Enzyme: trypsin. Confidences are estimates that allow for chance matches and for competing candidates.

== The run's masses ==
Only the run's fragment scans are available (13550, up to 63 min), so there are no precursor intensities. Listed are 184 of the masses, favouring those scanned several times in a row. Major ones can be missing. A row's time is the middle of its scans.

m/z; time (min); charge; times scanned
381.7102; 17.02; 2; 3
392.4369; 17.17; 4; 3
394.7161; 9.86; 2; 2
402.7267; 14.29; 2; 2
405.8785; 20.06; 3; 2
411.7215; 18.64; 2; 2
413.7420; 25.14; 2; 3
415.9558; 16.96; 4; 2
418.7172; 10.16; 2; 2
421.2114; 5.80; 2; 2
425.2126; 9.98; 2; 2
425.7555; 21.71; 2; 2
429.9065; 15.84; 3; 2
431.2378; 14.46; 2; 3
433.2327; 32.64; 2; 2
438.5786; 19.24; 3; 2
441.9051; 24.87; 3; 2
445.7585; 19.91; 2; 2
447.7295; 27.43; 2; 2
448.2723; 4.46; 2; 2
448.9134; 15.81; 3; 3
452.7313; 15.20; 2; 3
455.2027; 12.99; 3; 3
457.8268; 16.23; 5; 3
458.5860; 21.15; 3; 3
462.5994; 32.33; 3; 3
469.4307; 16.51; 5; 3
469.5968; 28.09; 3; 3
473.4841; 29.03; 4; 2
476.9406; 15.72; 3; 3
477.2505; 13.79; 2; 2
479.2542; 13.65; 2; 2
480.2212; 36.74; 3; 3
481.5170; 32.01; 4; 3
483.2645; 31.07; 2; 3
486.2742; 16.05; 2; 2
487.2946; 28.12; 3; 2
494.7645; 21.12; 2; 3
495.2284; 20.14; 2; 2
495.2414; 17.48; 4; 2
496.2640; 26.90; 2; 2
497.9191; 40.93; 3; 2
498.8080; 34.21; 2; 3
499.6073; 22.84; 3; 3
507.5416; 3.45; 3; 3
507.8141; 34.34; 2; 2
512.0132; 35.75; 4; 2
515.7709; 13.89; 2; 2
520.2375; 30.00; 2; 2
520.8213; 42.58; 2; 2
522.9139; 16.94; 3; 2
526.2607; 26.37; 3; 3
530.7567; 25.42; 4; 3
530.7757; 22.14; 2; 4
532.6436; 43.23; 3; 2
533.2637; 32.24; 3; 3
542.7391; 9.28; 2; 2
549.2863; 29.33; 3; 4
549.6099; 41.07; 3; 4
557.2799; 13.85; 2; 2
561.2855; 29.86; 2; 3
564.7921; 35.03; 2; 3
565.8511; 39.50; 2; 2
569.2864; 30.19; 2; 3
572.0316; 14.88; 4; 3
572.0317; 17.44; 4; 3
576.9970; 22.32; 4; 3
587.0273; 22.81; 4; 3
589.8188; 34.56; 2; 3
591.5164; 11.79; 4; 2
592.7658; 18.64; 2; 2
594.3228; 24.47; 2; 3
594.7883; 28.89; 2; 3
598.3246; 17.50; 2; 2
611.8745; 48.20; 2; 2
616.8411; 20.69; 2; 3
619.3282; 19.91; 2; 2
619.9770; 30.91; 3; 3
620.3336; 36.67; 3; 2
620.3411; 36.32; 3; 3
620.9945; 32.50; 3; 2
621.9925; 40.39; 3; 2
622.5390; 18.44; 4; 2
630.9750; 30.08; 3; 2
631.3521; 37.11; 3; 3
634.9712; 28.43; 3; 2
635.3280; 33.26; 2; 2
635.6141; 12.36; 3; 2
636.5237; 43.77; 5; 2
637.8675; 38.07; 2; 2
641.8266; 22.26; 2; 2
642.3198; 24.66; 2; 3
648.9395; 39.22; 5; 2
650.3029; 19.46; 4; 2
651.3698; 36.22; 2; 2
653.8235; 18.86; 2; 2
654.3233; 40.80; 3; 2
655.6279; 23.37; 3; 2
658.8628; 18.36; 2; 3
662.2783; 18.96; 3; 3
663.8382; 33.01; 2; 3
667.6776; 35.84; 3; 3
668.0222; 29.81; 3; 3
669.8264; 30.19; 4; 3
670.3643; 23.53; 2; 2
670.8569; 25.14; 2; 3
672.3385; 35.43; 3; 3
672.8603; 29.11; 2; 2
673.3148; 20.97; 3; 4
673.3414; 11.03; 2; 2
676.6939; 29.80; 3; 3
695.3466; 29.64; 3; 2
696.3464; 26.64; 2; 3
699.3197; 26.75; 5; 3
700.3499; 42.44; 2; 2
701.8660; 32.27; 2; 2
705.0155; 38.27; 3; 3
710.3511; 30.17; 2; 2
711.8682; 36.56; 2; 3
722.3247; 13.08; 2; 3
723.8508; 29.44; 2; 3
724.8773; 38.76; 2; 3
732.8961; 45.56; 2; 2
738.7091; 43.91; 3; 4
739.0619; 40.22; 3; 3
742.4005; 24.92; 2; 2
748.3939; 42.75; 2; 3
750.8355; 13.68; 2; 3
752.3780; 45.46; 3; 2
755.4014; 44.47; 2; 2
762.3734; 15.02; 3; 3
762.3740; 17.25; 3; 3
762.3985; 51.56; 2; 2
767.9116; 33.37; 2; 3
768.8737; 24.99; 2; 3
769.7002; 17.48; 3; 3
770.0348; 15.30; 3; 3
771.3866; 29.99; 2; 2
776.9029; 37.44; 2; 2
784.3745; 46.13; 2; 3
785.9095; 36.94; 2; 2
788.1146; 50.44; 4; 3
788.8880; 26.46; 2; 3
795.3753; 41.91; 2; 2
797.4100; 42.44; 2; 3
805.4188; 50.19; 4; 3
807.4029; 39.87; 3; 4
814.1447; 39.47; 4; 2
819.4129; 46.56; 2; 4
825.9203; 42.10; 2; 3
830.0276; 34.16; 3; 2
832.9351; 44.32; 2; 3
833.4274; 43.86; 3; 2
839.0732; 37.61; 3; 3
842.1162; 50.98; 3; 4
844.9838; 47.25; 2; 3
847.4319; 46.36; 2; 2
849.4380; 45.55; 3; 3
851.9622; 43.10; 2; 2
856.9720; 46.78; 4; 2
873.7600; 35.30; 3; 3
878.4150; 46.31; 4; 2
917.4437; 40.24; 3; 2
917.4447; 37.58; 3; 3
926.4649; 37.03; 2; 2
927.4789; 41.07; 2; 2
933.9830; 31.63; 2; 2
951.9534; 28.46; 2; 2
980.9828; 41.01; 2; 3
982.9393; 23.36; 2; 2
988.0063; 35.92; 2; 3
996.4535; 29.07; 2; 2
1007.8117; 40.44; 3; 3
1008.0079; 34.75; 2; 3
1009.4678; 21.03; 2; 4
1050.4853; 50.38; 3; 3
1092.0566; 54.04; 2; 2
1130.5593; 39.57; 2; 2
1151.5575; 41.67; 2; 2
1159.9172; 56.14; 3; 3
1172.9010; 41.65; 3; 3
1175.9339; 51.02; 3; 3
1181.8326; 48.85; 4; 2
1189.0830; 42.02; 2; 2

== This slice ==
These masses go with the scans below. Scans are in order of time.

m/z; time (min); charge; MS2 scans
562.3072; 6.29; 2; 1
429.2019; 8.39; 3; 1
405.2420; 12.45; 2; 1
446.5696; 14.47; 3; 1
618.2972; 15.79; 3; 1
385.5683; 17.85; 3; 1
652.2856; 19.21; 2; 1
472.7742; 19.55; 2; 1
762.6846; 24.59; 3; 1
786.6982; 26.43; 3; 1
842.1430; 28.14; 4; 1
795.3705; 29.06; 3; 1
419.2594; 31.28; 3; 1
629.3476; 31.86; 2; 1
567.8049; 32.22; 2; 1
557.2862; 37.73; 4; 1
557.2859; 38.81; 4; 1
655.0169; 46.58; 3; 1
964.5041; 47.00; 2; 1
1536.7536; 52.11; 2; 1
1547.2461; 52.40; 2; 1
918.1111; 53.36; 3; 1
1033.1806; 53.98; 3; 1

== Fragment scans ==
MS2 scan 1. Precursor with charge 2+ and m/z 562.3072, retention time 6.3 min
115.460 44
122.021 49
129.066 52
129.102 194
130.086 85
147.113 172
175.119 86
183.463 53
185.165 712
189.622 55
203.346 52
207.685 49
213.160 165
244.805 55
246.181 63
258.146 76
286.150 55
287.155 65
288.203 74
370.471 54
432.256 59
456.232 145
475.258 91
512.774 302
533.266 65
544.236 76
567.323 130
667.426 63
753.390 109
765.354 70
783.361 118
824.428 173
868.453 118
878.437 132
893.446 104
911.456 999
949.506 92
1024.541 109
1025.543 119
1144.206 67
Call: VLSAADKGNVK plus a sodium ion in place of a proton (+21.982 Da), site not determined
Probability correct: 90%
Fragment matches:
- 129.102: y1-H2O
- 130.086: y1-NH3
- 147.113: y1
- 185.165: a2
- 213.160: b2
- 246.181: y2
- 456.232: y9++
- 512.774: y10++
- 753.390: y7
- 824.428: y8
- 878.437: b9
- 893.446: y9-H2O
- 911.456: y9
- 1024.541: y10
- 1025.543: y10 M+1

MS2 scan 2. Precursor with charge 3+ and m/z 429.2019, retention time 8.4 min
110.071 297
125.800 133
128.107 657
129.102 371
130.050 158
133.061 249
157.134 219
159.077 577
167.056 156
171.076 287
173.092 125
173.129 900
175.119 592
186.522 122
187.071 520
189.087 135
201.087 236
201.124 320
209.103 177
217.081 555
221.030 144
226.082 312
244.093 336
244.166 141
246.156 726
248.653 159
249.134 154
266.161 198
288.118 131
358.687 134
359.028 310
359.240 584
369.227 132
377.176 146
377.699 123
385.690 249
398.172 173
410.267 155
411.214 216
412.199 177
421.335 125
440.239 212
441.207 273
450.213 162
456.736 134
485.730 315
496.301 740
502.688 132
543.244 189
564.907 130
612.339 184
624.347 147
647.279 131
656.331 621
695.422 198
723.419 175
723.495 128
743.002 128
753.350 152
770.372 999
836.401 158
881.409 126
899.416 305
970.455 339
Call: VTDAENC(cam)HLAR
Probability correct: 99%
Fragment matches:
- 110.071: H immonium
- 159.077: internal-DA-CO
- 173.092: internal-AE-CO
- 173.129: a2
- 175.119: y1
- 187.071: internal-DA
- 189.087: internal-TD-CO
- 201.087: internal-AE
- 201.124: b2
- 217.081: internal-TD
- 226.082: internal-EN-H2O
- 244.093: internal-EN
- 246.156: y2
- 248.653: y4++
- 288.118: internal-TDA
- 359.240: y3
- 377.176: y6-NH3++
- 385.690: y6++
- 441.207: y7-H2O++
- 450.213: y7++
- 485.730: y8++
- 496.301: y4
- 543.244: y9++
- 656.331: y5
- 753.350: y6-NH3
- 770.372: y6
- 881.409: y7-H2O
- 899.416: y7
- 970.455: y8

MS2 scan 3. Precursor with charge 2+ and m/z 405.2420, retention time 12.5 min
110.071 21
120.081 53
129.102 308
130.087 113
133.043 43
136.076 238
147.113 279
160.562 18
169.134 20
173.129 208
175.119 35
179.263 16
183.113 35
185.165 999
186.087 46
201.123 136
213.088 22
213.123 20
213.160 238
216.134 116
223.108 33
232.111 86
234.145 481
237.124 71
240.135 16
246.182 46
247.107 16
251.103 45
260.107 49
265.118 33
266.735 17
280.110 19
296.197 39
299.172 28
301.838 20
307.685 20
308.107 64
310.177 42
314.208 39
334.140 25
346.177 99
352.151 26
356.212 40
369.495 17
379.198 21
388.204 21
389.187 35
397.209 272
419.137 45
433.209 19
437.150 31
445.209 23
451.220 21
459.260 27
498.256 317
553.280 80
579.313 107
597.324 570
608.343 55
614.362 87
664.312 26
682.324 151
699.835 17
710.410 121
Call: VIVTYSK
Probability correct: 99%
Fragment matches:
- 129.102: y1-H2O
- 130.087: y1-NH3
- 136.076: Y immonium
- 147.113: y1
- 173.129: internal-VT-CO
- 183.113: internal-VT-H2O
- 185.165: a2
- 201.123: internal-VT
- 213.160: b2
- 216.134: y2-H2O
- 223.108: internal-YS-CO
- 234.145: y2
- 237.124: internal-TY-CO
- 247.107: internal-TY-H2O
- 251.103: internal-YS
- 265.118: internal-TY
- 296.197: internal-IVT-H2O
- 314.208: internal-IVT
- 334.140: internal-TYS-H2O
- 352.151: internal-TYS
- 379.198: y3-H2O
- 397.209: y3
- 451.220: internal-VTYS
- 498.256: y4
- 579.313: y5-H2O
- 597.324: y5
- 710.410: y6

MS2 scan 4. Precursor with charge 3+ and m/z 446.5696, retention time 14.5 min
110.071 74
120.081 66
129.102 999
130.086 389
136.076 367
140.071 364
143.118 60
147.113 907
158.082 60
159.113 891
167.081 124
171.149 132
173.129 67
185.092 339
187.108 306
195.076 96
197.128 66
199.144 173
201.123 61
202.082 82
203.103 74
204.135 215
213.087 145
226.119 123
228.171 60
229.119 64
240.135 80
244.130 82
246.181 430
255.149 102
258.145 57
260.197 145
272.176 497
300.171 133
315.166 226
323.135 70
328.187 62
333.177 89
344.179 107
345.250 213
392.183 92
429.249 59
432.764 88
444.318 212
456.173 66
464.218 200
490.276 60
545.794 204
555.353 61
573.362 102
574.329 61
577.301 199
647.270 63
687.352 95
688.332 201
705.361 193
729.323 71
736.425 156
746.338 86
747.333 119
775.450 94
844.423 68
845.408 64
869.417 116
Call: ETQDKYEVVVK
Probability correct: 99%
Fragment matches:
- 129.102: y1-H2O
- 130.086: y1-NH3
- 136.076: Y immonium
- 147.113: y1
- 173.129: y3++
- 203.103: a2
- 213.087: b2-H2O
- 228.171: y2-H2O
- 246.181: y2
- 328.187: internal-EVV
- 345.250: y3
- 392.183: internal-YEV
- 432.764: y7++
- 444.318: y4
- 456.173: b4-H2O
- 490.276: y8++
- 545.794: y9-NH3++
- 555.353: y5-H2O
- 573.362: y5
- 736.425: y6
- 747.333: b6-H2O

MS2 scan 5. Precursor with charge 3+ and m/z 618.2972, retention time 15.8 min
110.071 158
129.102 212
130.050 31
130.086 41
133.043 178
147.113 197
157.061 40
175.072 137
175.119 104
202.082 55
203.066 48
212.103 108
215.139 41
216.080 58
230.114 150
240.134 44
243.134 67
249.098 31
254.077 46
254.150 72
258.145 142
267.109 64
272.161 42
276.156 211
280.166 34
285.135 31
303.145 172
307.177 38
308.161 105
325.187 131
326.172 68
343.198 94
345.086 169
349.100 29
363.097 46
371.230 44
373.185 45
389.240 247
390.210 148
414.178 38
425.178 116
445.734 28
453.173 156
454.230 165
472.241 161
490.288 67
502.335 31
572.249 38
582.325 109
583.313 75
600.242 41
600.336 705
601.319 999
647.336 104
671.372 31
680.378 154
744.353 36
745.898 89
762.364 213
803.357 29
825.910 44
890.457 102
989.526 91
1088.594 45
Call: DSC(cam)MGTLVVKN(deam)GGKEEK
Probability correct: 99%
Fragment matches:
- 129.102: y1-H2O
- 130.086: y1-NH3
- 133.043: C(cam) immonium
- 147.113: y1
- 175.072: a2
- 203.066: b2
- 254.150: internal-GTL-H2O
- 258.145: y2-H2O
- 272.161: internal-GTL
- 276.156: y2
- 343.198: internal-VKN(deam)
- 345.086: b3-H2O
- 349.100: internal-C(cam)MG
- 363.097: b3
- 371.230: internal-GTLV
- 445.734: y8++
- 647.336: y6
- 671.372: y13-H2O++
- 680.378: y13++
- 744.353: y7-H2O
- 745.898: y14++
- 762.364: y7
- 825.910: y15++
- 890.457: y8
- 989.526: y9
- 1088.594: y10

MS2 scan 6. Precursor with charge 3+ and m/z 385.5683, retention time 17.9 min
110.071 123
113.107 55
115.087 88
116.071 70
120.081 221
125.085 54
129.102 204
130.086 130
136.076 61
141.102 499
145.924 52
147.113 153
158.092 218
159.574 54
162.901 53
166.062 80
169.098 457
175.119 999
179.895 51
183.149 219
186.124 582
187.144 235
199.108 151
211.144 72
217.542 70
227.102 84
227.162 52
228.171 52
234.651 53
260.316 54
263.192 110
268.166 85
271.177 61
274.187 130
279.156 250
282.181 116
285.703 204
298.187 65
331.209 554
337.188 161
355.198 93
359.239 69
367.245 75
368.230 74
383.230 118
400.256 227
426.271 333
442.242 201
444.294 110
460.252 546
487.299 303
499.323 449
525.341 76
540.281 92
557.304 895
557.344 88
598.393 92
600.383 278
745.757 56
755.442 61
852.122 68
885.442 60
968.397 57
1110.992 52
Call: (cam)-TLKVVPEGVR
Probability correct: 65%
Other possibilities: TLK(cam)VVPEGVR, probability 5%
These differ only in where the modification sits.
Fragment matches (first sequence):
- 158.092: y1-NH3
- 175.119: y1
- 199.108: internal-PE-CO
- 227.102: internal-PE
- 228.171: internal-KV
- 274.187: y2
- 279.156: y5++
- 331.209: y3
- 383.230: b3-NH3
- 400.256: b3
- 442.242: y4-H2O
- 460.252: y4
- 499.323: b4
- 540.281: y5-NH3
- 557.304: y5
- 598.393: b5
- 755.442: y7

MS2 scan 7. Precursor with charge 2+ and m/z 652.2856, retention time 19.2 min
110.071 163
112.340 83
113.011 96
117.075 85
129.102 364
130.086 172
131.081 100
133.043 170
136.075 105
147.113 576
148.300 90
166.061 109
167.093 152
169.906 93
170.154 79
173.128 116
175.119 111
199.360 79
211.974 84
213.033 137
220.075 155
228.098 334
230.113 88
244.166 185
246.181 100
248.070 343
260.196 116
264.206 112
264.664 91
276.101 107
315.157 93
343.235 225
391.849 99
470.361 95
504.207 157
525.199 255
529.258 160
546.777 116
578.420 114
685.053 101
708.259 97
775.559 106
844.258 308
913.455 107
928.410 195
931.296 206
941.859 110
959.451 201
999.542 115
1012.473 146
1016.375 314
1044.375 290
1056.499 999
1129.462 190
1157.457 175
Call: SC(cam)PTC(cam)TDSLLK plus a sodium ion in place of a proton (+21.982 Da), site not determined
Probability correct: 90%
Fragment matches:
- 129.102: y1-H2O
- 130.086: y1-NH3
- 133.043: C(cam) immonium
- 147.113: y1
- 220.075: a2
- 248.070: b2
- 260.196: y2
- 844.258: b7
- 931.296: b8
- 959.451: y8
- 1016.375: a9
- 1044.375: b9
- 1056.499: y9
- 1129.462: a10
- 1157.457: b10

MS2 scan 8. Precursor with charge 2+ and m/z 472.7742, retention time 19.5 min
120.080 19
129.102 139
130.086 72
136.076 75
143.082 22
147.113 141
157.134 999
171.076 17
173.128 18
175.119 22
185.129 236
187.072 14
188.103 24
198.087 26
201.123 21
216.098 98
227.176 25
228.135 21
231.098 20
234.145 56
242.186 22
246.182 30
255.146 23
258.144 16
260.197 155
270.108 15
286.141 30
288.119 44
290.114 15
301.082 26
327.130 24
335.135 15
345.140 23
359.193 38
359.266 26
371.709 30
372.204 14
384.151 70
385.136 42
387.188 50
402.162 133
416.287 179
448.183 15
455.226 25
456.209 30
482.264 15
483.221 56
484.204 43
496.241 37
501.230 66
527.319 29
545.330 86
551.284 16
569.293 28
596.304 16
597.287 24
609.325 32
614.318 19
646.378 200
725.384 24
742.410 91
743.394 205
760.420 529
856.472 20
Call: ALNTEGVLK
Probability correct: 99%
Fragment matches:
- 129.102: y1-H2O
- 130.086: y1-NH3
- 147.113: y1
- 157.134: a2
- 185.129: b2
- 187.072: internal-EG
- 188.103: internal-NT-CO
- 198.087: internal-NT-H2O
- 216.098: internal-NT
- 228.135: internal-LN
- 231.098: internal-TE
- 242.186: y2-H2O
- 260.197: y2
- 270.108: internal-TEG-H2O
- 286.141: internal-EGV
- 288.119: internal-TEG
- 327.130: internal-NTE-H2O
- 345.140: internal-NTE
- 359.266: y3
- 371.709: y7-H2O++
- 372.204: y7-NH3++
- 387.188: internal-TEGV
- 402.162: internal-NTEG
- 416.287: y4
- 527.319: y5-H2O
- 545.330: y5
- 646.378: y6
- 742.410: y7-H2O
- 743.394: y7-NH3
- 760.420: y7
- 856.472: y8-NH3

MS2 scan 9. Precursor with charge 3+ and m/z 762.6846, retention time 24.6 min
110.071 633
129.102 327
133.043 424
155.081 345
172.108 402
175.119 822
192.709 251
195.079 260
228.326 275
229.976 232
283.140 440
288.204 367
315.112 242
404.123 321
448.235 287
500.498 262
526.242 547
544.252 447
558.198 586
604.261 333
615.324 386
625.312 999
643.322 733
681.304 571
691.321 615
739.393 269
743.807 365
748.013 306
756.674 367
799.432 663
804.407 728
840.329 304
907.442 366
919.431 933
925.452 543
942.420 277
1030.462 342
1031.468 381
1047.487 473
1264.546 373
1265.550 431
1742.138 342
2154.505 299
Call: TGFHTVPGQPGC(cam)QDINEC(cam)LR
Probability correct: 99%
Fragment matches:
- 110.071: H immonium
- 133.043: C(cam) immonium
- 155.081: internal-PG
- 175.119: y1
- 283.140: internal-PGQ
- 288.204: y2
- 315.112: internal-PGC(cam)
- 404.123: internal-C(cam)QD
- 448.235: y3
- 526.242: b5-H2O
- 544.252: b5
- 558.198: internal-PGC(cam)QD
- 604.261: y9++
- 615.324: a6
- 625.312: b6-H2O
- 643.322: b6
- 681.304: y11++
- 691.321: y5
- 756.674: precursor-H2O+++
- 804.407: y6
- 907.442: b9-H2O
- 919.431: y7
- 925.452: b9
- 1030.462: y8-NH3
- 1031.468: y8-NH3 M+1
- 1047.487: y8
- 1264.546: y10
- 1265.550: y10 M+1

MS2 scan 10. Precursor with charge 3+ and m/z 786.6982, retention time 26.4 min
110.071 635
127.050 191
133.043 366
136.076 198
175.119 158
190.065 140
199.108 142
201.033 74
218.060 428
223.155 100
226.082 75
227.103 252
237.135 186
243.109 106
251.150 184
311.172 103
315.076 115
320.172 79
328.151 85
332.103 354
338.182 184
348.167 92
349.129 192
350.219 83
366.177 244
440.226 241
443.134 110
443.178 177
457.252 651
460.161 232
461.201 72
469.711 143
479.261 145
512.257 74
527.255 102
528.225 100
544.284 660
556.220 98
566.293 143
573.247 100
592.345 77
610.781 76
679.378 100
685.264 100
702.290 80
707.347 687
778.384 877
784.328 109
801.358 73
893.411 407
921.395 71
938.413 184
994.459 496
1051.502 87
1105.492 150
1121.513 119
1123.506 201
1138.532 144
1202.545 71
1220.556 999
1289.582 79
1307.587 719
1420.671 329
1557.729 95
Call: C(cam)GNQLEVHLSPETDAYSPGQR
Probability correct: 99%
Fragment matches:
- 110.071: H immonium
- 133.043: a1
- 136.076: Y immonium
- 175.119: y1
- 190.065: a2
- 199.108: internal-PE-CO
- 218.060: b2
- 223.155: internal-HL-CO
- 227.103: internal-PE
- 237.135: internal-VH
- 243.109: internal-NQ
- 251.150: internal-HL
- 315.076: b3-NH3
- 320.172: internal-HLS-H2O
- 328.151: internal-PET
- 332.103: b3
- 338.182: internal-HLS
- 348.167: internal-EVH-H2O
- 350.219: internal-VHL
- 366.177: internal-EVH
- 440.226: y4-NH3
- 443.134: b4-NH3
- 443.178: internal-PETD
- 457.252: y4
- 460.161: b4
- 461.201: b8-NH3++
- 469.711: b8++
- 479.261: internal-LEVH
- 527.255: y5-NH3
- 544.284: y5
- 556.220: b5-NH3
- 573.247: b5
- 610.781: y11++
- 685.264: b6-NH3
- 702.290: b6
- 707.347: y6
- 778.384: y7
- 784.328: b7-NH3
- 801.358: b7
- 893.411: y8
- 921.395: b8-NH3
- 938.413: b8
- 994.459: y9
- 1051.502: b9
- 1105.492: y10-H2O
- 1121.513: b10-NH3
- 1123.506: y10
- 1138.532: b10
- 1202.545: y11-H2O
- 1220.556: y11
- 1289.582: y12-H2O
- 1307.587: y12
- 1420.671: y13
- 1557.729: y14

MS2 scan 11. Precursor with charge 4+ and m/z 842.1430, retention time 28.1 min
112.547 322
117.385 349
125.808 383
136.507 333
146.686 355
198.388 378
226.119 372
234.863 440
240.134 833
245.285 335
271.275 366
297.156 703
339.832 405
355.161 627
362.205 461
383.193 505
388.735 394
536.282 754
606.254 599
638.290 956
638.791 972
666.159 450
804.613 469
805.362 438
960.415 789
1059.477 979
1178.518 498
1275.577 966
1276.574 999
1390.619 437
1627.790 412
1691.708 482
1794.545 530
Call: KC(cam)SETPEQVPAAPQAPGVENPPEADC(cam)MIGTGK
Probability correct: 60%
Fragment matches:
- 226.119: internal-APG
- 240.134: internal-PAA
- 297.156: internal-APQ
- 355.161: internal-PEQ
- 362.205: y4
- 383.193: internal-PGVE
- 536.282: internal-PAAPQA
- 606.254: b5
- 638.290: y12++
- 638.791: y12++ M+1
- 960.415: b8
- 1059.477: b9
- 1178.518: y11
- 1275.577: y12
- 1276.574: y12 M+1

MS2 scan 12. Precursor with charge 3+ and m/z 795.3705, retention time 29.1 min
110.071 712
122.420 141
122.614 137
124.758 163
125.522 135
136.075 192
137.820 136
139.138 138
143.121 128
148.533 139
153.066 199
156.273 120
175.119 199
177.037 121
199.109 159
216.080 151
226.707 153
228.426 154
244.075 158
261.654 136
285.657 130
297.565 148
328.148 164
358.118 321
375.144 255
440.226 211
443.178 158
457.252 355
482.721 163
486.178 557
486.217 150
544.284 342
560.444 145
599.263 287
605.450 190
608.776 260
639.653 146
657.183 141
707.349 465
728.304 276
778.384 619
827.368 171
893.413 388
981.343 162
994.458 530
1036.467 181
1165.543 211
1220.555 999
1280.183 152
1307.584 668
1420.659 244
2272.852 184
Relative to scan 10, the neutral mass is about 26.02 Da heavier. Shared peaks include scan 10's y5, y6, y7, y8, y9, y11, y12 and y13. Moved by the same mass: that scan's b2 to 244.075, b3 to 358.118, b4 to 486.178, b5 to 599.263, b6 to 728.304.
Call: (+26)-C(cam)GNQLEVHLSPETDAYSPGQR
Probability correct: 90%
Fragment matches:
- 110.071: H immonium
- 136.075: Y immonium
- 175.119: y1
- 216.080: a2
- 244.075: b2
- 328.148: internal-PET
- 358.118: b3
- 440.226: y4-NH3
- 443.178: internal-PETD
- 457.252: y4
- 482.721: b8++
- 486.178: b4
- 544.284: y5
- 599.263: b5
- 707.349: y6
- 728.304: b6
- 778.384: y7
- 827.368: b7
- 893.413: y8
- 994.458: y9
- 1220.555: y11
- 1307.584: y12
- 1420.659: y13

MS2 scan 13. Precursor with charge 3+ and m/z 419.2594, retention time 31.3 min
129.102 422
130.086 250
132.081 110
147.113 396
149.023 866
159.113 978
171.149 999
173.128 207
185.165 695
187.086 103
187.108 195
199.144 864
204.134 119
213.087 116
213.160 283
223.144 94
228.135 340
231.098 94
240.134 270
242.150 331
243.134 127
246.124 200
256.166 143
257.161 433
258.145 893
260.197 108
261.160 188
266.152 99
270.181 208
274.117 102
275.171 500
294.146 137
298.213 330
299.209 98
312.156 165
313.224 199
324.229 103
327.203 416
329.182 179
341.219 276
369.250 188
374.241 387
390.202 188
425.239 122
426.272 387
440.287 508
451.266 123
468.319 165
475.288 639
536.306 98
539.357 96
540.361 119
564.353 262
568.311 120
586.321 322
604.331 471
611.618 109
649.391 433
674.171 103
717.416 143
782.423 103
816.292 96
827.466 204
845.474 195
Call: VVVIGALETVQK
Probability correct: 99%
Fragment matches:
- 129.102: y1-H2O
- 130.086: y1-NH3
- 147.113: y1
- 171.149: a2
- 199.144: b2
- 242.150: internal-IGA
- 257.161: y2-H2O
- 258.145: y2-NH3
- 270.181: internal-VIG
- 275.171: y2
- 298.213: b3
- 329.182: internal-TVQ
- 341.219: internal-VIGA
- 369.250: internal-VVIG
- 374.241: y3
- 468.319: b5
- 475.288: y4
- 539.357: b6
- 586.321: y5-H2O
- 604.331: y5
- 717.416: y6
- 827.466: y8-H2O
- 845.474: y8

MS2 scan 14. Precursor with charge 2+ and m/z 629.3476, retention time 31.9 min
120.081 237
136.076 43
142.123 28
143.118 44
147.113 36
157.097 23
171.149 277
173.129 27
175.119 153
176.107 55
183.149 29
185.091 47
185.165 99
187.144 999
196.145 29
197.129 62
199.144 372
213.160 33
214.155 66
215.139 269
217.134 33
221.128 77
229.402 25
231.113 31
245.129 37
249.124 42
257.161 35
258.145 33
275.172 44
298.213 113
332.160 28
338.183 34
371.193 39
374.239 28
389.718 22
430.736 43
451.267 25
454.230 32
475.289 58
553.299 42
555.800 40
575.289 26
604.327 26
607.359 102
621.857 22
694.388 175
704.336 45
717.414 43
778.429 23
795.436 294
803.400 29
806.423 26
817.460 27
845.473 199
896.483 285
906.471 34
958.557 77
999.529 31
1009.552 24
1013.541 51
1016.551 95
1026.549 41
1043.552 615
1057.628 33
Call: TIFTTSGVLYR
Probability correct: 99%
Fragment matches:
- 120.081: F immonium
- 136.076: Y immonium
- 157.097: internal-GV
- 175.119: y1
- 185.165: internal-VL-CO
- 187.144: a2
- 197.129: b2-H2O
- 213.160: internal-VL
- 215.139: b2
- 221.128: internal-FT-CO
- 231.113: internal-FT-H2O
- 249.124: internal-FT
- 338.183: y2
- 451.267: y3
- 607.359: y5
- 694.388: y6
- 795.436: y7
- 896.483: y8
- 1043.552: y9
Likely also present: VVVIGALETVQK [z=2] - y1 147.113, b2 199.144, y2 275.172, b3 298.213, y3 374.239, y4 475.289, y5 604.327, y6 717.414, y8 845.473, y9 958.557, y10 1057.628

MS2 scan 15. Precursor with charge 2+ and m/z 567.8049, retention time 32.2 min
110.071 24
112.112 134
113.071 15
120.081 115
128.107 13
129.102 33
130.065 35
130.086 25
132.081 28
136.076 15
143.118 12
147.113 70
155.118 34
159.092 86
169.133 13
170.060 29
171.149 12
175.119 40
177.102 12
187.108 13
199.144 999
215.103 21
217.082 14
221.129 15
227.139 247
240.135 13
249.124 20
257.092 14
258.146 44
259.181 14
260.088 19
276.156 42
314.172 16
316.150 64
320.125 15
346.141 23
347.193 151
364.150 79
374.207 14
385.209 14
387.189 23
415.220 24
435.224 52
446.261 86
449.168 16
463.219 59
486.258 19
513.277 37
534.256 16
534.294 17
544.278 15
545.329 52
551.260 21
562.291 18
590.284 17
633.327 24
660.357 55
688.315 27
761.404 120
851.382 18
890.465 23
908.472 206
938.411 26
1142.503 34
Call: (+26)-SLFTDVVAEK
Probability correct: 80%
Fragment matches:
- 120.081: F immonium
- 129.102: y1-H2O
- 130.086: y1-NH3
- 147.113: y1
- 187.108: internal-DV-CO
- 199.144: a2
- 215.103: internal-DV
- 217.082: internal-TD
- 221.129: internal-FT-CO
- 227.139: b2
- 249.124: internal-FT
- 258.146: y2-H2O
- 276.156: y2
- 314.172: internal-DVV
- 316.150: internal-TDV
- 346.141: internal-FTD-H2O
- 347.193: y3
- 364.150: internal-FTD
- 374.207: b3
- 385.209: internal-DVVA
- 415.220: internal-TDVV
- 446.261: y4
- 463.219: internal-FTDV
- 545.329: y5
- 562.291: a5
- 590.284: b5
- 660.357: y6
- 761.404: y7
- 890.465: y8-H2O
- 908.472: y8

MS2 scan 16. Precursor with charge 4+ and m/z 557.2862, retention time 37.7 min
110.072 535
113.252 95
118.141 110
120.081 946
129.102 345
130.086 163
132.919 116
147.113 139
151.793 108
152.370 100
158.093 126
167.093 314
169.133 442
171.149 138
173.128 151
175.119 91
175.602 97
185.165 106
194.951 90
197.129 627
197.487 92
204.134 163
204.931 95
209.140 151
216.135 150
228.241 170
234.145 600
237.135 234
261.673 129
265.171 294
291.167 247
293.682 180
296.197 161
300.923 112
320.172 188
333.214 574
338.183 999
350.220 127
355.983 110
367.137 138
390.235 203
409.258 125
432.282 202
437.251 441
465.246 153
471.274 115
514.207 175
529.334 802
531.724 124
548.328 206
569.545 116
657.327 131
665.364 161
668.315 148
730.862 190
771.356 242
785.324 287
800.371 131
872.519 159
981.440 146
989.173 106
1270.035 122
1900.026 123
Call: SLHVLDTFDGH(cam)FDGVPVVSK
Probability correct: 35%
Other possibilities: SLHVLDTFDGHFD(cam)GVPVVSK, probability 20%; SLHVLDTFD(cam)GHFDGVPVVSK, probability 20%
These differ only in where the modification sits.
Fragment matches (first sequence):
- 110.072: H immonium
- 120.081: F immonium
- 129.102: y1-H2O
- 130.086: y1-NH3
- 147.113: y1
- 169.133: internal-VP-CO
- 173.128: a2
- 197.129: internal-VP
- 209.140: internal-HV-CO
- 216.135: y2-H2O
- 234.145: y2
- 237.135: internal-HV
- 265.171: y5++
- 296.197: internal-VPV
- 320.172: b3-H2O
- 333.214: y3
- 338.183: b3
- 350.220: internal-LHV
- 367.137: internal-DGH(cam)
- 409.258: a4
- 432.282: y4
- 437.251: b4
- 465.246: internal-HVLD
- 514.207: internal-FDGH(cam)
- 529.334: y5
- 657.327: y12++
- 665.364: b6
- 730.862: y13++
- 771.356: b13++

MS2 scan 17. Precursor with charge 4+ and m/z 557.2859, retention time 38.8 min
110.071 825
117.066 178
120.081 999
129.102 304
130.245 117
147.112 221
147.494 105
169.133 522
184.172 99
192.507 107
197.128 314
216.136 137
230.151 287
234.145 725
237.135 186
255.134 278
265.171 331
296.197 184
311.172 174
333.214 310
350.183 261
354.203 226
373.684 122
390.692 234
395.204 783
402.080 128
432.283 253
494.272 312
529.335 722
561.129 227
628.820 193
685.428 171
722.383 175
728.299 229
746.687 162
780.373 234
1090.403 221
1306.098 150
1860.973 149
Call: (cam)-SLHVLDTFDGHFDGVPVVSK
Probability correct: 60%
Other possibilities: SLH(cam)VLDTFDGHFDGVPVVSK, probability 10%
These differ only in where the modification sits.
Fragment matches (first sequence):
- 110.071: H immonium
- 117.066: a1
- 120.081: F immonium
- 129.102: y1-H2O
- 147.112: y1
- 169.133: internal-VP-CO
- 197.128: internal-VP
- 216.136: y2-H2O
- 230.151: a2
- 234.145: y2
- 237.135: internal-HV
- 265.171: y5++
- 296.197: internal-VPV
- 333.214: y3
- 395.204: b3
- 432.283: y4
- 494.272: b4
- 529.335: y5
- 628.820: y12++
- 685.428: y7
- 722.383: b6

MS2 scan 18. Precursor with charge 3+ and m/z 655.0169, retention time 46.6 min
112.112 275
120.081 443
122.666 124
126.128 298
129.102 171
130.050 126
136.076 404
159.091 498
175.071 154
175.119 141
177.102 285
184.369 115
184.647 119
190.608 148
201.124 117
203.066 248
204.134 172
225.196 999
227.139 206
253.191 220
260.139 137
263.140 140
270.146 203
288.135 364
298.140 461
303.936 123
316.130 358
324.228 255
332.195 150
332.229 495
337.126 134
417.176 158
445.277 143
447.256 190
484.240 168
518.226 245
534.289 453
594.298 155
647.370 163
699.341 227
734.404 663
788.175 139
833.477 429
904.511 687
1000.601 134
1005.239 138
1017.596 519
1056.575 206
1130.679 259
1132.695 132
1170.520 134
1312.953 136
Call: DSITTWEILAVSLSDK(cam)K
Probability correct: 50%
Other possibilities: DSITTWEILAVSLSDKK(cam), probability 25%
These differ only in where the modification sits.
Fragment matches (first sequence):
- 129.102: y1-H2O
- 159.091: W immonium
- 175.071: a2
- 203.066: b2
- 298.140: b3-H2O
- 332.229: y2
- 417.176: internal-TWE
- 447.256: y3
- 518.226: internal-TTWE
- 534.289: y4
- 647.370: y5
- 734.404: y6
- 833.477: y7
- 904.511: y8
- 1017.596: y9
- 1130.679: y10

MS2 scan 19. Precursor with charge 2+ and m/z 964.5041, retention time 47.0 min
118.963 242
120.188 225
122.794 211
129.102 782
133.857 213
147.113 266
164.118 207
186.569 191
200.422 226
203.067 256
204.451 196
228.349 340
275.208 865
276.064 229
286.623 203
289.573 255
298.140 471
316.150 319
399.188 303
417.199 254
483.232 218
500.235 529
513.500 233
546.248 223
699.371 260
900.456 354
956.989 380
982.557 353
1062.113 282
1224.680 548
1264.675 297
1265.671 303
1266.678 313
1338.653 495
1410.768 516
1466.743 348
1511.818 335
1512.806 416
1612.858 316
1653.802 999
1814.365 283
Call: DSITTWEILAVSLSDKK with a sodium ion in place of a proton (+21.982 Da) (unlocalised)
Probability correct: 90%
Fragment matches:
- 129.102: y1-H2O
- 147.113: y1
- 203.067: b2
- 275.208: y2
- 298.140: b3-H2O
- 316.150: b3
- 399.188: b4-H2O
- 417.199: b4
- 500.235: b5-H2O
- 699.371: y6
- 982.557: y9
- 1224.680: y11
- 1410.768: y12
- 1511.818: y13
- 1612.858: y14
- 1653.802: b15

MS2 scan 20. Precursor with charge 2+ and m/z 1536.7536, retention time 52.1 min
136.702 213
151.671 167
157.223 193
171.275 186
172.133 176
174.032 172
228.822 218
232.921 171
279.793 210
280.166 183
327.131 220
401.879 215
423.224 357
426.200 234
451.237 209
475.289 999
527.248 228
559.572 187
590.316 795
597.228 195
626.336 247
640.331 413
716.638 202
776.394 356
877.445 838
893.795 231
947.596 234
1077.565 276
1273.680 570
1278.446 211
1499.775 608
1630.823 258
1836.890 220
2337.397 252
Call: SSSTVTLGC(cam)LVSSYMPEPVTVTWN(deam)SGALK
Probability correct: 90%
Fragment matches:
- 423.224: internal-PEPV
- 475.289: y5
- 590.316: y6
- 776.394: y7
- 877.445: y8
- 1077.565: y10
- 1273.680: y12
- 1499.775: y14
- 1630.823: y15

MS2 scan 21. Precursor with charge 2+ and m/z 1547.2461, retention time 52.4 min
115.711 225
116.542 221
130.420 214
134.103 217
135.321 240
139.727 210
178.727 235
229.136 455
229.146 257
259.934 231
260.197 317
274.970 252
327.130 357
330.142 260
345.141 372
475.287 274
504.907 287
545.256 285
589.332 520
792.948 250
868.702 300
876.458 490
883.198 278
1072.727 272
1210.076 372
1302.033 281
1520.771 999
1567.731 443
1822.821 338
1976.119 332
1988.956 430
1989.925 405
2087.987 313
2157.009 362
Call: SSSTVTLGC(cam)LVSSYMPEPVTVTWNSGALK + a sodium ion in place of a proton (+21.982 Da) (site open)
Probability correct: 40%
Fragment matches:
- 260.197: y2
- 330.142: internal-NSGA
- 345.141: b4-H2O
- 475.287: y5
- 545.256: b6-H2O
- 589.332: y6
- 876.458: y8
- 1520.771: y14
- 1988.956: y18
- 2087.987: y19

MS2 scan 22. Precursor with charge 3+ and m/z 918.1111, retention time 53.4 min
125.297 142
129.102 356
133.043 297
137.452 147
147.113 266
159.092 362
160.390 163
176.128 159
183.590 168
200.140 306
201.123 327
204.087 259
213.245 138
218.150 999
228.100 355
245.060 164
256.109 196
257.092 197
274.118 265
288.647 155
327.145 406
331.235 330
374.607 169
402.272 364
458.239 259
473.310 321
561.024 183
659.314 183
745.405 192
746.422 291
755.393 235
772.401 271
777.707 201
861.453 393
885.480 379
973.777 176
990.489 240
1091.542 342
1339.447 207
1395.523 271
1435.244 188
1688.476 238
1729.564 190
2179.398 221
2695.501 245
Call: WSALSGGILAC(cam)TVEESTEDC(cam)IAAIAK
Probability correct: 99%
Fragment matches:
- 129.102: y1-H2O
- 133.043: C(cam) immonium
- 147.113: y1
- 159.092: W immonium
- 200.140: y2-H2O
- 201.123: y2-NH3
- 218.150: y2
- 256.109: b2-H2O
- 274.118: b2
- 327.145: b3-H2O
- 331.235: y3
- 402.272: y4
- 458.239: b4
- 473.310: y5
- 659.314: b7
- 746.422: y7
- 772.401: b8
- 861.453: y8
- 885.480: b9
- 990.489: y9
- 1091.542: y10

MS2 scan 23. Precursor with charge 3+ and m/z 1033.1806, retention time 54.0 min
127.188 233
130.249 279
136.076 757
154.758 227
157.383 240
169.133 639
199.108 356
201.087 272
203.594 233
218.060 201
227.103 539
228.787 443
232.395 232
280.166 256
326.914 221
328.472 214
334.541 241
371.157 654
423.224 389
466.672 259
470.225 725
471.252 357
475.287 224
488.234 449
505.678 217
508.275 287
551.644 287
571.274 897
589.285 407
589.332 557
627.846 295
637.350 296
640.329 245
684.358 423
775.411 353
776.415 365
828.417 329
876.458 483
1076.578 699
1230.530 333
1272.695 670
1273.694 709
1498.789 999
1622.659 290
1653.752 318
Call: (+26)-SSSTVTLGC(cam)LVSSYMPEPVTVTWNSGALK
Probability correct: 40%
Fragment matches:
- 136.076: Y immonium
- 199.108: internal-PE-CO
- 201.087: b2
- 218.060: internal-GC(cam)
- 227.103: internal-PE
- 371.157: b4-H2O
- 423.224: internal-PEPV
- 470.225: b5-H2O
- 475.287: y5
- 488.234: b5
- 571.274: b6-H2O
- 589.285: b6
- 589.332: y6
- 627.846: y12-H2O++
- 684.358: b7-H2O
- 775.411: y7
- 876.458: y8
- 1076.578: y10
- 1272.695: y12
- 1273.694: y12 M+1
- 1498.789: y14

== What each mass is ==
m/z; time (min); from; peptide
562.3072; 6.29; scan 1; VLSAADKGNVK + a sodium ion in place of a proton (+21.982 Da) (site open)
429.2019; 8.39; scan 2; VTDAENC(cam)HLAR
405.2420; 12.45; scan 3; VIVTYSK
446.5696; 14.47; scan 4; ETQDKYEVVVK
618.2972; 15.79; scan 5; DSC(cam)MGTLVVKN(deam)GGKEEK
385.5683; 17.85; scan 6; (cam)-TLKVVPEGVR (uncertain)
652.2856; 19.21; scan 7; SC(cam)PTC(cam)TDSLLK + a sodium ion in place of a proton (+21.982 Da) (site open)
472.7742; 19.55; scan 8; ALNTEGVLK
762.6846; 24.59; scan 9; TGFHTVPGQPGC(cam)QDINEC(cam)LR
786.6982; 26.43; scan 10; C(cam)GNQLEVHLSPETDAYSPGQR
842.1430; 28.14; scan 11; KC(cam)SETPEQVPAAPQAPGVENPPEADC(cam)MIGTGK (uncertain)
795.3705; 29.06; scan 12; (+26)-C(cam)GNQLEVHLSPETDAYSPGQR
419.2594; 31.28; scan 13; VVVIGALETVQK
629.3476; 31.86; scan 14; TIFTTSGVLYR
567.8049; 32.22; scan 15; (+26)-SLFTDVVAEK (uncertain)
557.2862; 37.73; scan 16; SLHVLDTFDGH(cam)FDGVPVVSK (only a guess)
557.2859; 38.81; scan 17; (cam)-SLHVLDTFDGHFDGVPVVSK (uncertain)
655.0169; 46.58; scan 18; DSITTWEILAVSLSDK(cam)K (only a guess)
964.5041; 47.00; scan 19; DSITTWEILAVSLSDKK plus a sodium ion in place of a proton (+21.982 Da), site not determined
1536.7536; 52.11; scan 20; SSSTVTLGC(cam)LVSSYMPEPVTVTWN(deam)SGALK
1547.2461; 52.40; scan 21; SSSTVTLGC(cam)LVSSYMPEPVTVTWNSGALK plus a sodium ion in place of a proton (+21.982 Da), site not determined (only a guess)
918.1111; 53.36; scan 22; WSALSGGILAC(cam)TVEESTEDC(cam)IAAIAK
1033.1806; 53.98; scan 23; (+26)-SSSTVTLGC(cam)LVSSYMPEPVTVTWNSGALK (only a guess)